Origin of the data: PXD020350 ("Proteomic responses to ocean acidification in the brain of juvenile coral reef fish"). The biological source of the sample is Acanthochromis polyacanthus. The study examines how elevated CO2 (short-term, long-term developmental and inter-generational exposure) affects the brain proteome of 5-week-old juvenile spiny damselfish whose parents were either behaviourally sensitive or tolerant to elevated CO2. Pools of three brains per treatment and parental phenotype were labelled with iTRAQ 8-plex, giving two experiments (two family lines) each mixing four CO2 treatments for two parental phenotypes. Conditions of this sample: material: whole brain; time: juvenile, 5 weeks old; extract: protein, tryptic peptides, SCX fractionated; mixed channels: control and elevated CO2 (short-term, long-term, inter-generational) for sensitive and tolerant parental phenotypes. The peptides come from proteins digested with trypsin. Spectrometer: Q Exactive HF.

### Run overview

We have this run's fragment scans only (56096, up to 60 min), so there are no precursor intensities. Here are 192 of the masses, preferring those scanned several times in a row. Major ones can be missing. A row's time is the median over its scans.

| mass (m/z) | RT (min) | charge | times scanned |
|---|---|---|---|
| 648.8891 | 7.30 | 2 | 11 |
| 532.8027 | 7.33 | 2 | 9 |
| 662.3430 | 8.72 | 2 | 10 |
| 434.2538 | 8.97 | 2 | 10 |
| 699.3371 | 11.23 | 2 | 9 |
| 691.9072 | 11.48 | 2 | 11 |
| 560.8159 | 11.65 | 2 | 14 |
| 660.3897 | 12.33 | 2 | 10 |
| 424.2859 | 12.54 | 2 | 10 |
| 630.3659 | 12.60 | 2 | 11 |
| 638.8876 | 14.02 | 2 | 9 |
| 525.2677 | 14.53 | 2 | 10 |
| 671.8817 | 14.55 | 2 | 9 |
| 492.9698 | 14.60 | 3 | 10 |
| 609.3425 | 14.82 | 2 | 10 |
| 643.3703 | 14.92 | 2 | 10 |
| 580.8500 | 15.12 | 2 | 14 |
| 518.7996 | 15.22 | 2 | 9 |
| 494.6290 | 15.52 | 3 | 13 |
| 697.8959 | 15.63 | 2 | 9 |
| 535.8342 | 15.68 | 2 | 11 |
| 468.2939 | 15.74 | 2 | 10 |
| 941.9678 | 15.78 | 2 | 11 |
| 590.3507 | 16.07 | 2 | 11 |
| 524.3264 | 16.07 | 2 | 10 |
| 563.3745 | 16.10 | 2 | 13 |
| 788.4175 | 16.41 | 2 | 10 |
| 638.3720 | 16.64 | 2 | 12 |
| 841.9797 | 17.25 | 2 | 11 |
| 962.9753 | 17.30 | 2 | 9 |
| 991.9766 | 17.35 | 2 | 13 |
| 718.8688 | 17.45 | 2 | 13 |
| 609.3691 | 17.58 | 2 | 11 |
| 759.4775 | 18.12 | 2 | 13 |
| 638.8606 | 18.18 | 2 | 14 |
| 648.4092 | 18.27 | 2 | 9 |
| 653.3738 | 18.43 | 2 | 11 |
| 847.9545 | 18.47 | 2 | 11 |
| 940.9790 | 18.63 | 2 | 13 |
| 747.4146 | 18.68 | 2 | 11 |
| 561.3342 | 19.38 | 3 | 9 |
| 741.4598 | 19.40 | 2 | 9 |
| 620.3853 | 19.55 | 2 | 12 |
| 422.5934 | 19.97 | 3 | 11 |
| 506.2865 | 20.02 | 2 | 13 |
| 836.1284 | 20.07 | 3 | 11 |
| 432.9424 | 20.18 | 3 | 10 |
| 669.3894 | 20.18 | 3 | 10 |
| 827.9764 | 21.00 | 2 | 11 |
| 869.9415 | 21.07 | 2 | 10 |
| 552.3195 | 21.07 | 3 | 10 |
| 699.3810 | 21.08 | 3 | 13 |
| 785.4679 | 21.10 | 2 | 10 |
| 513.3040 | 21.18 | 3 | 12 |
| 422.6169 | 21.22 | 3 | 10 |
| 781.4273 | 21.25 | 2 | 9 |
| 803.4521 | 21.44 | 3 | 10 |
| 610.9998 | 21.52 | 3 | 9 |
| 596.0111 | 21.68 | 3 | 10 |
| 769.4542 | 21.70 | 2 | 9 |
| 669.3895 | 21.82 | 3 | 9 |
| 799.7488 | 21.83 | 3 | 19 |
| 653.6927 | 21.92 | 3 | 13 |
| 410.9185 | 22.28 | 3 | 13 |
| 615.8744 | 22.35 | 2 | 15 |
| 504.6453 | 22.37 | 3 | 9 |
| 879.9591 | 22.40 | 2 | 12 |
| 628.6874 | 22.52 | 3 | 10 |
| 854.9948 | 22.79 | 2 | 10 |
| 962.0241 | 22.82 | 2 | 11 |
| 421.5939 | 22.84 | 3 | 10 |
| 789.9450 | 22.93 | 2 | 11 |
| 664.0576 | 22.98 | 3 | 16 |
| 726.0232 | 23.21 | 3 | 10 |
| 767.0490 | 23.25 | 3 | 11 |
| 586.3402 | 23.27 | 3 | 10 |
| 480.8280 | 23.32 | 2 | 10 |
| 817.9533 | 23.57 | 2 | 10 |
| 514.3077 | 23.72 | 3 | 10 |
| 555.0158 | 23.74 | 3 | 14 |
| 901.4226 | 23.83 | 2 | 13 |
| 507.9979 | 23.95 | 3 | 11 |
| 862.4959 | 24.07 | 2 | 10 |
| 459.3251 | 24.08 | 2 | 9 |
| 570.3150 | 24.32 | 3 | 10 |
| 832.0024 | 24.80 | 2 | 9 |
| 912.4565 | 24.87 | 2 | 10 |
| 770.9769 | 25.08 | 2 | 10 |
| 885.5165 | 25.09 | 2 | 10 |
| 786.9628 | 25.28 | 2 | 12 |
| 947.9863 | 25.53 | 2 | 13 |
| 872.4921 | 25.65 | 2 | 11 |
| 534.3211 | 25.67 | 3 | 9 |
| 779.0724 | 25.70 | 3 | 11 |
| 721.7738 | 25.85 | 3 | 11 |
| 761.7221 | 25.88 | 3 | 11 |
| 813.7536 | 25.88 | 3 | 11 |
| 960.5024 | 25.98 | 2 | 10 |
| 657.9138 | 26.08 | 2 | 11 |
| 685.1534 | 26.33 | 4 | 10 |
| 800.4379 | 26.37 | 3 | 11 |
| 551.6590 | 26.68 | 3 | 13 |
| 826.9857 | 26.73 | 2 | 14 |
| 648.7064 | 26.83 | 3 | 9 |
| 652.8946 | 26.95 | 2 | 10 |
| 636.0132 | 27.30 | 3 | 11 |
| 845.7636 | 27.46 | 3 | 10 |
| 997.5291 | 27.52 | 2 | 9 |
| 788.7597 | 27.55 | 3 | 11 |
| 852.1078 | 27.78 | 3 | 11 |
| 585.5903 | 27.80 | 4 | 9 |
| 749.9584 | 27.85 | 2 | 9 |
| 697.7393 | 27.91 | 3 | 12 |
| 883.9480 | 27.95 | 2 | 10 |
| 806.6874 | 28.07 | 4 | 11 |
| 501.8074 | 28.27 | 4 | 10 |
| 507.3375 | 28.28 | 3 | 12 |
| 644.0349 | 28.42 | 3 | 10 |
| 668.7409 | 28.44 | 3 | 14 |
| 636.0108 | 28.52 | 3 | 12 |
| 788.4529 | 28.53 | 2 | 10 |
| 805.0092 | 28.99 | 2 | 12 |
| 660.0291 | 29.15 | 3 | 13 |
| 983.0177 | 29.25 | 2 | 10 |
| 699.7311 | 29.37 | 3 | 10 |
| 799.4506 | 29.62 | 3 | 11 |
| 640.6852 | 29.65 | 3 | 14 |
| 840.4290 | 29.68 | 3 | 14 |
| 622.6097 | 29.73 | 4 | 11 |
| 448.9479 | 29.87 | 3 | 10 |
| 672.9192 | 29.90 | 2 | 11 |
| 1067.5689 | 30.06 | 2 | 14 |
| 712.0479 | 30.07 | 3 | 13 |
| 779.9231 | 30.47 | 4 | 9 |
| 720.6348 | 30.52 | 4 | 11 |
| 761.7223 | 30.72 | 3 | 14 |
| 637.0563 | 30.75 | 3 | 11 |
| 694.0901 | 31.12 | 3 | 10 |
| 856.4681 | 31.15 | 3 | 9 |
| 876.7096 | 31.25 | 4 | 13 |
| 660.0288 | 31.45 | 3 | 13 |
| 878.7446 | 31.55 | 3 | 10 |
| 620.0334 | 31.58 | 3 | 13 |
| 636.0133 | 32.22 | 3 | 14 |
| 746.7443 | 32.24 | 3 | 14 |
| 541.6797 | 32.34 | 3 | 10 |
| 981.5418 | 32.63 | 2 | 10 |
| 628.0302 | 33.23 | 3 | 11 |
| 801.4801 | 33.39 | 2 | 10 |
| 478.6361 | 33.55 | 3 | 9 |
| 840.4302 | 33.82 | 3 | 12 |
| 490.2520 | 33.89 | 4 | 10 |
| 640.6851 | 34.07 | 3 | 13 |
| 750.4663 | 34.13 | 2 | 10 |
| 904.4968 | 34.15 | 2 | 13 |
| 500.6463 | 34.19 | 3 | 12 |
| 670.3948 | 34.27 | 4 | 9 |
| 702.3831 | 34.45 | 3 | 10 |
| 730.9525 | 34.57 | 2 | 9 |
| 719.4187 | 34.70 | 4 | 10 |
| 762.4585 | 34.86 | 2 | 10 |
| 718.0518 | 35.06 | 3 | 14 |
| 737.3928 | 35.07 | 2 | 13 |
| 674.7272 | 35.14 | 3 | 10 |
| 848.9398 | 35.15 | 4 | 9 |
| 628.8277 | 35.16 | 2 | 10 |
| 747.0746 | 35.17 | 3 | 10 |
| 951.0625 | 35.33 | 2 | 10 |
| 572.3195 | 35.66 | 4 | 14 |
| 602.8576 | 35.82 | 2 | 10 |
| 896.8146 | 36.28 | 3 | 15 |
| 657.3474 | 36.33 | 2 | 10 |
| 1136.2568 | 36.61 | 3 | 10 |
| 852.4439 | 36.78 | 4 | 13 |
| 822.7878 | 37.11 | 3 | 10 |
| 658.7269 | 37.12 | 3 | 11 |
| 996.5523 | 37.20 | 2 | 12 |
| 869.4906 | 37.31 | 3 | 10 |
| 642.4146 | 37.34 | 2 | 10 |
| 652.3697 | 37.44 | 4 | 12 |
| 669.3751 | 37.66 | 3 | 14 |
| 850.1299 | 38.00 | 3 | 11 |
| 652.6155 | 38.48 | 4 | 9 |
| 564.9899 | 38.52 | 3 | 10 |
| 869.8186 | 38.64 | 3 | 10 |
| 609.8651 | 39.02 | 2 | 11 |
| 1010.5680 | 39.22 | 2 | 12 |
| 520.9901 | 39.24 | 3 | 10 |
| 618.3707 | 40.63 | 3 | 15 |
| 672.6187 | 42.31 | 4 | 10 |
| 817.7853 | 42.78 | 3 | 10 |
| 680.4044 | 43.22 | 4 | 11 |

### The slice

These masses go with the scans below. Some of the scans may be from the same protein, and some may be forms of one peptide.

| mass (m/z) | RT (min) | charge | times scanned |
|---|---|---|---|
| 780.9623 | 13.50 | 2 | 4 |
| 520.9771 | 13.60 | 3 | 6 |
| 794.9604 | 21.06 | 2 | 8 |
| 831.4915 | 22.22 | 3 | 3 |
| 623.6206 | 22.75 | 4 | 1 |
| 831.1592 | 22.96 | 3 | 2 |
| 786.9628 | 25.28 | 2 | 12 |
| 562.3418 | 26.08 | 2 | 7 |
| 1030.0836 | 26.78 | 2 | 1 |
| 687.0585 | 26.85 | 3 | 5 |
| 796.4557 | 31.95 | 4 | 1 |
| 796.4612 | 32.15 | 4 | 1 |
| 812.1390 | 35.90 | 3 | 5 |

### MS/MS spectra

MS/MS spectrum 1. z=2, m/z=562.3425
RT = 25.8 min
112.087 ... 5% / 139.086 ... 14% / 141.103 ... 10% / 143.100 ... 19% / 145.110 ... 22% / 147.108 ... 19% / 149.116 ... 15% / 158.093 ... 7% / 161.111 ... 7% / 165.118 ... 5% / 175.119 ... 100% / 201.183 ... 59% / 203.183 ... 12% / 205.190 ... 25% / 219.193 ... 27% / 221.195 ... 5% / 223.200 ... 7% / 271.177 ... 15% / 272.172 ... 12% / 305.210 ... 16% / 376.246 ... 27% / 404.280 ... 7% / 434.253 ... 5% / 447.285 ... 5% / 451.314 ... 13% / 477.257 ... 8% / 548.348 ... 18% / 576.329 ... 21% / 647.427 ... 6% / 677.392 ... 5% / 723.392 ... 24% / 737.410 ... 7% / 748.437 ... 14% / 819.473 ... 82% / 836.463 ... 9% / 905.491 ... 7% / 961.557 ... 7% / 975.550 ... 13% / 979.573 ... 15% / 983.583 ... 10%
Assignments: y1 +R at 175.12, y4 +FLI at 548.35, y5 +E at 677.39, y6 +A at 748.44, b1 +(+304.21)-A at 376.25, b2 +A at 447.29, b3 +E at 576.33, b4 +F at 723.39, b5 +L at 836.46, y1-NH3 at 158.09, y2-NH3 at 271.18, imm(R-NH3) at 112.09, whole tag at 305.21
Leading candidate: (+304.21)-AAEFLIR
How sure: confident, 99%
Could also be: none close

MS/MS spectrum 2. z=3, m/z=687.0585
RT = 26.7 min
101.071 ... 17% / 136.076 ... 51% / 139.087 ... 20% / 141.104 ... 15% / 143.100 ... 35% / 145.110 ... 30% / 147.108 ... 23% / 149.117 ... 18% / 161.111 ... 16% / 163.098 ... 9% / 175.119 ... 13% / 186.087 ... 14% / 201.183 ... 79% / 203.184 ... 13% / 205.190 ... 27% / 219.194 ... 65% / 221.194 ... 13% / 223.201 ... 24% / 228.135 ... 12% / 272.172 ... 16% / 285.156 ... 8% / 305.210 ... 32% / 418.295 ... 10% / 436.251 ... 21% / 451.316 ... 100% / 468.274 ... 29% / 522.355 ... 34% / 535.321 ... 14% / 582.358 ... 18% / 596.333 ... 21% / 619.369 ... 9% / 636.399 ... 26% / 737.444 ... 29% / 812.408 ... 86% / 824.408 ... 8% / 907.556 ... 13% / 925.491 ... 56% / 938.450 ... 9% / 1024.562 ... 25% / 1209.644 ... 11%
Assignments: y1 +K(+304.21) at 451.32, y2 +A at 522.36, y3 +N at 636.40, y4 +T at 737.44, y6 +GL at 907.56, b1 +(+304.21)-Y at 468.27, b2 +Q at 596.33, b4 +TD at 812.41, b5 +I at 925.49, b6 +V at 1024.56, b8 +QG at 1209.64, y3-NH3 at 619.37, internal-QG at 186.09, internal-VQ at 228.14, internal-VQG at 285.16, imm(Q) at 101.07, imm(Y) at 136.08, whole tag at 305.21
Leading candidate: (+304.21)-YQTDIVQGLTNAK(+304.21)
How sure: confident, 99%
Could also be: none close

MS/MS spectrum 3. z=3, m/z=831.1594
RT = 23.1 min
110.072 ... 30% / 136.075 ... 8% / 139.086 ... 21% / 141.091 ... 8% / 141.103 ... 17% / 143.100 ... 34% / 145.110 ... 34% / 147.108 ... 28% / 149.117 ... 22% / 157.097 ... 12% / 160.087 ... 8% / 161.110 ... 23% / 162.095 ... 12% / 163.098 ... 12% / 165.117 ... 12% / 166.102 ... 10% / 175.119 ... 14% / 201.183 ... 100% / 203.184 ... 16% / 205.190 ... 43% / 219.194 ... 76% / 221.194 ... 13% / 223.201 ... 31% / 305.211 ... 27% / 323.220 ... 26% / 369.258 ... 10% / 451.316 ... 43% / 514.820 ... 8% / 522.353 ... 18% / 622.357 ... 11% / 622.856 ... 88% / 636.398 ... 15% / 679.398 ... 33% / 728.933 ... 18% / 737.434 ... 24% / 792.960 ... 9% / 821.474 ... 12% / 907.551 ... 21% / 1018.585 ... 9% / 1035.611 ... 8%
Compared with scan 2, the neutral mass is about 432.30 Da heavier. The peaks in common include scan 2's y1, y2, y3, y4 and y6.
Assignments: y1 +K(+304.21) at 451.32, y2 +A at 522.35, y3 +N at 636.40, y4 +T at 737.43, y6 +GL at 907.55, y7 +Q at 1035.61, b1++ +(+304.21)-K(+304.21) at 369.26, b3++ +YQ at 514.82, b5++ +TD at 622.86, b6++ +I at 679.40, b7++ +V at 728.93, b8++ +Q at 792.96, b9++ +G at 821.47, y7-NH3 at 1018.59, imm(Y) at 136.08, whole tag at 305.21
Leading candidate: (+304.21)-K(+304.21)YQTDIVQGLTNAK(+304.21)
How sure: confident, 99%
Could also be: none close

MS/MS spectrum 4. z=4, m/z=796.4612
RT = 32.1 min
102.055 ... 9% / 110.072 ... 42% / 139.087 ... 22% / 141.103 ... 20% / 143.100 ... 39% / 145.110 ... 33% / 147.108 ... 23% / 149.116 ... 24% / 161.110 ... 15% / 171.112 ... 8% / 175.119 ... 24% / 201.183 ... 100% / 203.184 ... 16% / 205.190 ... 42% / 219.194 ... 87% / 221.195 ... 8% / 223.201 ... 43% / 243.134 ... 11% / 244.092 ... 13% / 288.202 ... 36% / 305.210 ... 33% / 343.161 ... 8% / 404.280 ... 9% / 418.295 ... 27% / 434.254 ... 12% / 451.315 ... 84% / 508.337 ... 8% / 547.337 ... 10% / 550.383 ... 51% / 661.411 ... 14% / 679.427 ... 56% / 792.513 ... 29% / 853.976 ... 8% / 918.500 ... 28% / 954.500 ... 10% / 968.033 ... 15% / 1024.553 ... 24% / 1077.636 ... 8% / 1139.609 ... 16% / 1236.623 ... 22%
Assignments: y1 +K(+304.21) at 451.32, y2 +V at 550.38, y3 +E at 679.43, y4 +I at 792.51, y7 +GDL at 1077.64, b1 +(+304.21)-E at 434.25, b10++ at 853.98, b11++ +E at 918.50, b12++ +V at 968.03, y3-H2O at 661.41, internal-AGD at 244.09, internal-VAGD at 343.16, imm(E) at 102.06, whole tag at 305.21
Leading candidate: (+304.21)-EGEK(+304.21)VQINAEEVVAGDLIEVK(+304.21) as its M+1 isotope
How sure: fairly confident, 90%
Could also be: none close

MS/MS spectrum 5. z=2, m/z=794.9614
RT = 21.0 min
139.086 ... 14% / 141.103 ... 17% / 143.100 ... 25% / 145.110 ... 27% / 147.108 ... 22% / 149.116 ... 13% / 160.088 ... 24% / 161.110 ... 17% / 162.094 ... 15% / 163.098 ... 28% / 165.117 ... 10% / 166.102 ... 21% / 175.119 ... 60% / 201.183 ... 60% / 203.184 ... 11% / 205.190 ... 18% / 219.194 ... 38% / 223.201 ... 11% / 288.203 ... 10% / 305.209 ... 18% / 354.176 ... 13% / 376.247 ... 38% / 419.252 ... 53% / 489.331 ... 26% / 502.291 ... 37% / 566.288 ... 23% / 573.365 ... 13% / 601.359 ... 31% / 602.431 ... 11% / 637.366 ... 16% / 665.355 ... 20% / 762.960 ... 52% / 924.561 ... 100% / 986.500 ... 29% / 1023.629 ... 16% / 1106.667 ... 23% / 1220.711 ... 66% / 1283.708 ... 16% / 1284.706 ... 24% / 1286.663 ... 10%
Assignments: y1 +R at 175.12, y2 +I at 288.20, y8 at 924.56, y9 +V at 1023.63, b1 +(+304.21)-N at 419.25, b2 +M(+15.99) at 566.29, b3 +V at 665.36, y10-CH4SO at 1106.67, b2-CH4SO at 502.29, b3-CH4SO at 601.36, b9-H2O at 1283.71, b9-NH3 at 1284.71, a3 at 637.37, prec-CH4SO++ at 762.96, internal-PQQ at 354.18, whole tag at 305.21
Leading candidate: (+304.21)-NM(+15.99)VPQQALVIR
How sure: confident, 99%
Could also be: none close

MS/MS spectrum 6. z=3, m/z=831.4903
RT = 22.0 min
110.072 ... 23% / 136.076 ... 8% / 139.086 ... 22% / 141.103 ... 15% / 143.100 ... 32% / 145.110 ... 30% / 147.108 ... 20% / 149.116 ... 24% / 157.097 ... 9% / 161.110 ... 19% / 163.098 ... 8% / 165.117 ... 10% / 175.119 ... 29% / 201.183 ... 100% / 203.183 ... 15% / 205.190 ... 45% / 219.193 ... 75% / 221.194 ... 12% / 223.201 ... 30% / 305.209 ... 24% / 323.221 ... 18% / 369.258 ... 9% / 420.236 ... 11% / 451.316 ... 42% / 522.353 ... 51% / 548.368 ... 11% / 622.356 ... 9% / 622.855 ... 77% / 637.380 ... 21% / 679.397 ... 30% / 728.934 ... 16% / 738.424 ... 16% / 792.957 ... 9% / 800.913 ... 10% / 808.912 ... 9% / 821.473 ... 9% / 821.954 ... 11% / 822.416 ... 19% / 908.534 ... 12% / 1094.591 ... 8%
Relative to scan 3, this peptide measures about 0.99 Da heavier. Recurring here: scan 3's b1++, b5++, b6++, b7++, b8++, b9++, y1 and y2. Moved by the same mass: scan 3's y3 to 637.38, y4 to 738.42, y6 to 908.53.
Assignments: y1 +K(+304.21) at 451.32, y2 +A at 522.35, y3 +N(+0.98) at 637.38, y4 +T at 738.42, y6 +GL at 908.53, b1++ +(+304.21)-K(+304.21) at 369.26, b5++ at 622.86, b6++ +I at 679.40, b7++ +V at 728.93, b8++ +Q at 792.96, b9++ +G at 821.47, imm(Y) at 136.08, whole tag at 305.21
Leading candidate: (+304.21)-K(+304.21)YQTDIVQGLTN(+0.98)AK(+304.21)
How sure: confident, 99%
Could also be: none close

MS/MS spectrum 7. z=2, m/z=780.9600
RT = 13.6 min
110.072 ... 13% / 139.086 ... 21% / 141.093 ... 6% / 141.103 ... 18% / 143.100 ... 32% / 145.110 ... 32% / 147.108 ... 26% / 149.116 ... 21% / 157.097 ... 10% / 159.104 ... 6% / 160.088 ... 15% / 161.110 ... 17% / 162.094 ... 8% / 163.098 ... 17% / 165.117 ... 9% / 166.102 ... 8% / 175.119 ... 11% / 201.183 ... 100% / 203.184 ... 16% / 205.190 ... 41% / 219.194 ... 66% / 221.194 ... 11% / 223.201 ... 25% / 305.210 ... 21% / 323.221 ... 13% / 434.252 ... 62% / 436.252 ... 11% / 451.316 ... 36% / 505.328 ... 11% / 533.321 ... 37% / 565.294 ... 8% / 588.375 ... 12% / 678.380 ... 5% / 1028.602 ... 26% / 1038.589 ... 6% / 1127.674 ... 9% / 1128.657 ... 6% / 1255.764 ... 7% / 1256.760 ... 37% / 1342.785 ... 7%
Assignments: y1 +K(+304.21) at 451.32, y2 +H at 588.38, y6 at 1028.60, y7 +V at 1127.67, b1 +(+304.21)-E at 434.25, b2 +V at 533.32, a2 at 505.33, imm(H) at 110.07, whole tag at 305.21
Leading candidate: (+304.21)-EVPITEHK(+304.21)
How sure: confident, 99%
Could also be: none close

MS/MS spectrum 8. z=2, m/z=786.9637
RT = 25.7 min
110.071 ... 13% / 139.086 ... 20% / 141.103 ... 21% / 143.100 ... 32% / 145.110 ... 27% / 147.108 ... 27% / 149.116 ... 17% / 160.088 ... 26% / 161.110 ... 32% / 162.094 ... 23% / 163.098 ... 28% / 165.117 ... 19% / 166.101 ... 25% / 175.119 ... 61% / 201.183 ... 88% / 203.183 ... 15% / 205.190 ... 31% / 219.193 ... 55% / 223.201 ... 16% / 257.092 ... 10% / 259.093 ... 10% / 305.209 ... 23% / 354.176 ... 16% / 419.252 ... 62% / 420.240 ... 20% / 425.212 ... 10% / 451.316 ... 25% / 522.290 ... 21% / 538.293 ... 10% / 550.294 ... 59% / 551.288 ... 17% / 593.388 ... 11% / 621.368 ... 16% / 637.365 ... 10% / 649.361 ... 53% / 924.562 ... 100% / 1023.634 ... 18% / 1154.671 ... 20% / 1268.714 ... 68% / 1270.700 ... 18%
Compared with scan 5, this peptide measures about 16.00 Da lighter. Recurring here: scan 5's b1, y1, y8 and y9. Moved by the same mass: scan 5's b2 to 550.29, b3 to 649.36.
Assignments: y1 +R at 175.12, y8 at 924.56, y9 +V at 1023.63, y10 +M at 1154.67, b1 +(+304.21)-N at 419.25, b2 +M at 550.29, b3 +V at 649.36, b9-NH3 at 1268.71, a3 at 621.37, internal-PQQ at 354.18, internal-PQQA at 425.21, internal-PQQALV at 637.37
Leading candidate: (+304.21)-NMVPQQALVIR
How sure: fairly confident, 90%
Could also be: none close

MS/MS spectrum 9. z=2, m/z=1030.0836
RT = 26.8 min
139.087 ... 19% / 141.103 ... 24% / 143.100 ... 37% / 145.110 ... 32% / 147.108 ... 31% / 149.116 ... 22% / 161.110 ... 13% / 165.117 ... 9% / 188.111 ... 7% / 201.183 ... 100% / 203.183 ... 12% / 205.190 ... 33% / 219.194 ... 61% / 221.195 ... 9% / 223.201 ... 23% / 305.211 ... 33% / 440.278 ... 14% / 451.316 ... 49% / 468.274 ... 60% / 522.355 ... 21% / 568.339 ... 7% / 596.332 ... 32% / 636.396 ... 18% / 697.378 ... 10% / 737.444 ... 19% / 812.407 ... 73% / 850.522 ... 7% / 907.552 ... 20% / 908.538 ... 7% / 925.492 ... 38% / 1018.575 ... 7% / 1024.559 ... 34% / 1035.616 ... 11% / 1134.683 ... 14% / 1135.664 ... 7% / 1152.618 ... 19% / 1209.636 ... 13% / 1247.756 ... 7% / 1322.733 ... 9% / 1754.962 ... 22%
The same neutral mass as scan 2, at another charge and at about the same time. Recurring here: that scan's b5, b6, b8, y1, y2, y3, y4 and y6.
Assignments: y1 +K(+304.21) at 451.32, y2 +A at 522.36, y3 +N at 636.40, y4 +T at 737.44, y5 +L at 850.52, y6 +G at 907.55, y7 +Q at 1035.62, y8 +V at 1134.68, y9 +I at 1247.76, b1 +(+304.21)-Y at 468.27, b2 +Q at 596.33, b3 +T at 697.38, b4 +D at 812.41, b5 +I at 925.49, b6 +V at 1024.56, b7 +Q at 1152.62, b8 +G at 1209.64, b9 +L at 1322.73, y7-NH3 at 1018.58, a1 at 440.28, a2 at 568.34, whole tag at 305.21
Leading candidate: (+304.21)-YQTDIVQGLTNAK(+304.21)
How sure: confident, 99%
Could also be: none close

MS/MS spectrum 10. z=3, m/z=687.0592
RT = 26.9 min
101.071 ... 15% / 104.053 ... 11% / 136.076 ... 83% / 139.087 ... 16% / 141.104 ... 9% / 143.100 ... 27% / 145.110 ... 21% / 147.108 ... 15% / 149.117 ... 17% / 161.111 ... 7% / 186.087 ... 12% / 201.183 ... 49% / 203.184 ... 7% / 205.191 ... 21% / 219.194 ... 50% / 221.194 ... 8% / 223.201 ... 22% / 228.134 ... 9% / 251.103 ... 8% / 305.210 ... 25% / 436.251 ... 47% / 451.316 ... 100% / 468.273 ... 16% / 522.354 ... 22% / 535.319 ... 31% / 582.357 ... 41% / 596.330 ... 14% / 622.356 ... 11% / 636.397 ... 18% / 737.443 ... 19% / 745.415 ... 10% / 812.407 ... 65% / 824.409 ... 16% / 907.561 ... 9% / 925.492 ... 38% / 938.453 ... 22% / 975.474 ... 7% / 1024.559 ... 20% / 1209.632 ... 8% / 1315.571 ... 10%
Same precursor as scan 2 and at about the same time. Recurring here: that scan's b4, b5, b6, b8, y1, y2, y3 and y4.
Assignments: y1 +K(+304.21) at 451.32, y2 +A at 522.35, y3 +N at 636.40, y4 +T at 737.44, b1 +(+304.21)-Y at 468.27, b2 +Q at 596.33, b4 +TD at 812.41, b5 +I at 925.49, b6 +V at 1024.56, b8 +QG at 1209.63, internal-QG at 186.09, internal-VQ at 228.13, imm(Q) at 101.07, imm(Y) at 136.08, whole tag at 305.21
Leading candidate: (+304.21)-YQTDIVQGLTNAK(+304.21)
How sure: confident, 99%
Could also be: none close

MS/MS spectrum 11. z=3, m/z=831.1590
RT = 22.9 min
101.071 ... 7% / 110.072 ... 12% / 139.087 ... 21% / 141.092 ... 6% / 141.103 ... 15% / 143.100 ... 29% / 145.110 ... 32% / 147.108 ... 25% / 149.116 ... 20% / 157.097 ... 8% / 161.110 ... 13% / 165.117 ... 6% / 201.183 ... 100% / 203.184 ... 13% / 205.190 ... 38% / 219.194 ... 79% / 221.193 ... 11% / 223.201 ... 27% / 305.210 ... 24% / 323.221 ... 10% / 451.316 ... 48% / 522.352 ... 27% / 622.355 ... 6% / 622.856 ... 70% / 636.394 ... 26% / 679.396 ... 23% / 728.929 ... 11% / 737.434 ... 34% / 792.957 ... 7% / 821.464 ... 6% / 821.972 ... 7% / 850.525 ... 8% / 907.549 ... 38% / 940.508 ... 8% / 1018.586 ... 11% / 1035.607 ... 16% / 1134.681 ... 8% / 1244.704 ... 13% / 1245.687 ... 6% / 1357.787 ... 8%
Same precursor as scan 3 and at about the same time. Shared peaks include scan 3's b8++, b9++, y1, y2, y3, y4, y6 and y7.
Assignments: y1 +K(+304.21) at 451.32, y2 +A at 522.35, y3 +N at 636.39, y4 +T at 737.43, y5 +L at 850.53, y6 +G at 907.55, y7 +Q at 1035.61, y8 +V at 1134.68, b5 at 1244.70, b5++ at 622.86, b6 +I at 1357.79, b6++ at 679.40, b7++ +V at 728.93, b8++ +Q at 792.96, b9++ +G at 821.46, y7-NH3 at 1018.59, imm(Q) at 101.07, whole tag at 305.21, b9++ iso1 at 821.97
Leading candidate: (+304.21)-K(+304.21)YQTDIVQGLTNAK(+304.21)
How sure: confident, 99%
Could also be: none close

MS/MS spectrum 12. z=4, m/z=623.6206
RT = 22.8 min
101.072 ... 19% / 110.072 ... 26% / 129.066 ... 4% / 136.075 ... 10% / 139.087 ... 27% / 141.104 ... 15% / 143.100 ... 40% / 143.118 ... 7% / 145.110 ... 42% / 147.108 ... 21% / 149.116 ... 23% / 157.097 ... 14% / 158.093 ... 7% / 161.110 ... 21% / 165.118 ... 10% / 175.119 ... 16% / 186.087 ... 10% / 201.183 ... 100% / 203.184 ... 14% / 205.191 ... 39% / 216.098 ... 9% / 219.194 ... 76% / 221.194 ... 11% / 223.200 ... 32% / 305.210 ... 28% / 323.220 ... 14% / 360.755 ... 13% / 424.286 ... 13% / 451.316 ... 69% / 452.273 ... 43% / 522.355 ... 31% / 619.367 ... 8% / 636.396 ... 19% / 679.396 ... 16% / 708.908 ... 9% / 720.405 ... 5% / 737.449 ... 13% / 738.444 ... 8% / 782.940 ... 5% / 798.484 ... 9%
The same neutral mass as scan 11, at another charge and at about the same time. The peaks in common include that scan's b6++, y1, y2, y3 and y4.
Assignments: y1 +K(+304.21) at 451.32, y2 +A at 522.36, y3 +N at 636.40, y4 +T at 737.45, b6++ at 679.40, y4-NH3 at 720.41, prec-NH3++++ at 619.37, imm(Q) at 101.07, imm(Y) at 136.08, whole tag at 305.21
Leading candidate: (+304.21)-K(+304.21)YQTDIVQGLTNAK(+304.21)
How sure: fairly confident, 90%
Could also be: none close

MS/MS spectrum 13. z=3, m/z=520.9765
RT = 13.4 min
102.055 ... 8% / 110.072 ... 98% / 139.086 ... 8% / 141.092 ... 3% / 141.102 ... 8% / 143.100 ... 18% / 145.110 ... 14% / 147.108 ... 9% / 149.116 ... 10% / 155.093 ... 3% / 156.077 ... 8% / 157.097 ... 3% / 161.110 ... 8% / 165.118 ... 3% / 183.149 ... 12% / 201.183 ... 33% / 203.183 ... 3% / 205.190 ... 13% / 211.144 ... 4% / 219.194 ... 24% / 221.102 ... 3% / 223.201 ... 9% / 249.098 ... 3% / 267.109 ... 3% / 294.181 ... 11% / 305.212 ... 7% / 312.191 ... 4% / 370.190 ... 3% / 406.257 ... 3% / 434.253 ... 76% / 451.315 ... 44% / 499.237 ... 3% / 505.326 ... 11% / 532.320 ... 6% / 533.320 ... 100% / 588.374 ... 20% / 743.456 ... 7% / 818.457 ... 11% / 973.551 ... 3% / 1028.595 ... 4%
Same neutral mass as scan 7, in a different charge state and at about the same time. Shared peaks include scan 7's b1, b2, y1, y2 and y6.
Assignments: y1 +K(+304.21) at 451.32, y2 +H at 588.37, y4 +TE at 818.46, y6 +PI at 1028.60, b1 +(+304.21)-E at 434.25, b2 +V at 533.32, b4 +PI at 743.46, b6 +TE at 973.55, a1 at 406.26, a2 at 505.33, internal-PI-CO at 183.15, internal-PI at 211.14, internal-EH-H2O at 249.10, internal-EH at 267.11, internal-PIT-H2O at 294.18, internal-PIT at 312.19, imm(E) at 102.06, imm(H) at 110.07, whole tag at 305.21
Leading candidate: (+304.21)-EVPITEHK(+304.21)
How sure: confident, 99%
Could also be: none close

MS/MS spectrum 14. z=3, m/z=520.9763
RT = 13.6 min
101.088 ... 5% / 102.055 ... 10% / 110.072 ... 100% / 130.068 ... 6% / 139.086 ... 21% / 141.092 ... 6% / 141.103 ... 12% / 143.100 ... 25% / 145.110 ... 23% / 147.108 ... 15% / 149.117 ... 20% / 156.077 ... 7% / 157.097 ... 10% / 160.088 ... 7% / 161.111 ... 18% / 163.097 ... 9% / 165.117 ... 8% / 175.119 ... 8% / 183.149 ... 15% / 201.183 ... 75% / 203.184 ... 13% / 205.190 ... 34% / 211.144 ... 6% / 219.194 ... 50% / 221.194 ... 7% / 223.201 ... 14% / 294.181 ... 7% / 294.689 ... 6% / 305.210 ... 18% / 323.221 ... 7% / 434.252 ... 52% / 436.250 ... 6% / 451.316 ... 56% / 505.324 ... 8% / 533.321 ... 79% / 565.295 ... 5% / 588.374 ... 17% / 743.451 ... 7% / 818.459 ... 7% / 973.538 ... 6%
Same precursor as scan 13 and at about the same time. Recurring here: scan 13's b1, b2, b4, b6, y1, y2 and y4.
Assignments: y1 +K(+304.21) at 451.32, y2 +H at 588.37, y2++ at 294.69, y4 +TE at 818.46, b1 +(+304.21)-E at 434.25, b2 +V at 533.32, b4 +PI at 743.45, b6 +TE at 973.54, a2 at 505.32, internal-PI-CO at 183.15, internal-PI at 211.14, imm(E) at 102.06, imm(H) at 110.07, whole tag at 305.21
Leading candidate: (+304.21)-EVPITEHK(+304.21)
How sure: confident, 99%
Could also be: none close

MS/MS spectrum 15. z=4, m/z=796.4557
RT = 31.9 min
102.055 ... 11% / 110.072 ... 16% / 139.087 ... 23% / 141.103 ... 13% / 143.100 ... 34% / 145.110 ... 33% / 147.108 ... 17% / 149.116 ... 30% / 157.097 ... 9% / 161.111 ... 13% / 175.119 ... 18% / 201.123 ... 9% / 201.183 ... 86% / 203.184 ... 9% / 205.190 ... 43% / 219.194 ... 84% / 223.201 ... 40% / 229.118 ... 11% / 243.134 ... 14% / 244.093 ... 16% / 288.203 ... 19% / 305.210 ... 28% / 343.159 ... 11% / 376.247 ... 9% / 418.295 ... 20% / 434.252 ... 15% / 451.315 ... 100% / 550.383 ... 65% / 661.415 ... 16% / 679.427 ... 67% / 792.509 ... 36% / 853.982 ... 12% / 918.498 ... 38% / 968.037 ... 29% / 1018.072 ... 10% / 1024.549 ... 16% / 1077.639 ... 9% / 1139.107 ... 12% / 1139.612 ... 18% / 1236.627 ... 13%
Assignments: y1 +K(+304.21) at 451.32, y2 +V at 550.38, y3 +E at 679.43, y4 +I at 792.51, y7 +GDL at 1077.64, b1 +(+304.21)-E at 434.25, b10++ at 853.98, b11++ +E at 918.50, b12++ +V at 968.04, b16++ at 1139.11, y3-H2O at 661.42, internal-AGD at 244.09, internal-VAGD at 343.16, imm(E) at 102.06, whole tag at 305.21, b16++ iso1 at 1139.61
Leading candidate: (+304.21)-EGEK(+304.21)VQINAEEVVAGDLIEVK(+304.21) as its M+1 isotope
How sure: confident, 99%
Could also be: none close

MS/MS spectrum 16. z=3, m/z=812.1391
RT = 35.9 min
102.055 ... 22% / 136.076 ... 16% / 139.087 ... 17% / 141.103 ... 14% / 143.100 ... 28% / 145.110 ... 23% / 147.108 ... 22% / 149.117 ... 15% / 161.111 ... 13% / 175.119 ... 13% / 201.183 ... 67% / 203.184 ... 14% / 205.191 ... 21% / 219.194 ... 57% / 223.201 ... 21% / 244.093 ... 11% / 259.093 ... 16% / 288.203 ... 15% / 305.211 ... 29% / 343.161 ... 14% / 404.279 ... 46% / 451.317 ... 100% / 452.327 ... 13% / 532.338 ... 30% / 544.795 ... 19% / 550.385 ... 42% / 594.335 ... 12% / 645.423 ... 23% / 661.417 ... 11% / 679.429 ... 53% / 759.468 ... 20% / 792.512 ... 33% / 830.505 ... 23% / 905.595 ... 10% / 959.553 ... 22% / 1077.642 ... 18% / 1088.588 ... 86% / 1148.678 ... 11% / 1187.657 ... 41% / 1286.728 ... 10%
Assignments: y1 +K(+304.21) at 451.32, y2 +V at 550.39, y3 +E at 679.43, y4 +I at 792.51, y5 +L at 905.60, y7 +GD at 1077.64, y8 +A at 1148.68, b1 +(+304.21)-V at 404.28, b2 +Q at 532.34, b3 +I at 645.42, b4 +N at 759.47, b5 +A at 830.51, b6 +E at 959.55, b7 +E at 1088.59, b8 +V at 1187.66, b9 +V at 1286.73, y3-H2O at 661.42, internal-AGD at 244.09, internal-EE at 259.09, internal-VAGD at 343.16, imm(E) at 102.06, whole tag at 305.21
Leading candidate: (+304.21)-VQINAEEVVAGDLIEVK(+304.21)
How sure: confident, 99%
Could also be: none close

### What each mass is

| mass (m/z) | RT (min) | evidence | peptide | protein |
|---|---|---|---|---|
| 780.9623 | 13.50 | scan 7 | (+304.21)-EVPITEHK(+304.21) | Sodium/potassium-transporting ATPase subunit alpha (A0A3Q1G984) |
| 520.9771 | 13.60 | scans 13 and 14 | (+304.21)-EVPITEHK(+304.21) | Sodium/potassium-transporting ATPase subunit alpha (A0A3Q1G984) |
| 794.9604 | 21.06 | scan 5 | (+304.21)-NM(+15.99)VPQQALVIR | Sodium/potassium-transporting ATPase subunit alpha (A0A3Q1G984) |
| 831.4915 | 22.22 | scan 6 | (+304.21)-K(+304.21)YQTDIVQGLTN(+0.98)AK(+304.21) | Sodium/potassium-transporting ATPase subunit alpha (A0A3Q1G984) |
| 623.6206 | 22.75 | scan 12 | (+304.21)-K(+304.21)YQTDIVQGLTNAK(+304.21) | Sodium/potassium-transporting ATPase subunit alpha (A0A3Q1G984) |
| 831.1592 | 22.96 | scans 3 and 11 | (+304.21)-K(+304.21)YQTDIVQGLTNAK(+304.21) | Sodium/potassium-transporting ATPase subunit alpha (A0A3Q1G984) |
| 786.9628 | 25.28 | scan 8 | (+304.21)-NMVPQQALVIR | Sodium/potassium-transporting ATPase subunit alpha (A0A3Q1G984) |
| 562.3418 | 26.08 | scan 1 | (+304.21)-AAEFLIR | Sodium/potassium-transporting ATPase subunit alpha (A0A3Q1G984) |
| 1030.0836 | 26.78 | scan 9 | (+304.21)-YQTDIVQGLTNAK(+304.21) | Sodium/potassium-transporting ATPase subunit alpha (A0A3Q1G984) |
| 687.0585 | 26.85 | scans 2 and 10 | (+304.21)-YQTDIVQGLTNAK(+304.21) | Sodium/potassium-transporting ATPase subunit alpha (A0A3Q1G984) |
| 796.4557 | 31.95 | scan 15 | (+304.21)-EGEK(+304.21)VQINAEEVVAGDLIEVK(+304.21) as its M+1 isotope | Sodium/potassium-transporting ATPase subunit alpha (A0A3Q1G984) |
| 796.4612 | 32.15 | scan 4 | (+304.21)-EGEK(+304.21)VQINAEEVVAGDLIEVK(+304.21) as its M+1 isotope | Sodium/potassium-transporting ATPase subunit alpha (A0A3Q1G984) |
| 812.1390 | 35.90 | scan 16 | (+304.21)-VQINAEEVVAGDLIEVK(+304.21) | Sodium/potassium-transporting ATPase subunit alpha (A0A3Q1G984) |

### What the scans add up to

- Scans 1, 2, 3, 4, 5, 6, 7, 8, 9, 10, 11, 12, 13, 14, 15 and 16: 7 peptides of Sodium/potassium-transporting ATPase subunit alpha (A0A3Q1G984). These scans cover residues 25-32, 41-61 and 150-181 of its 1010 residues.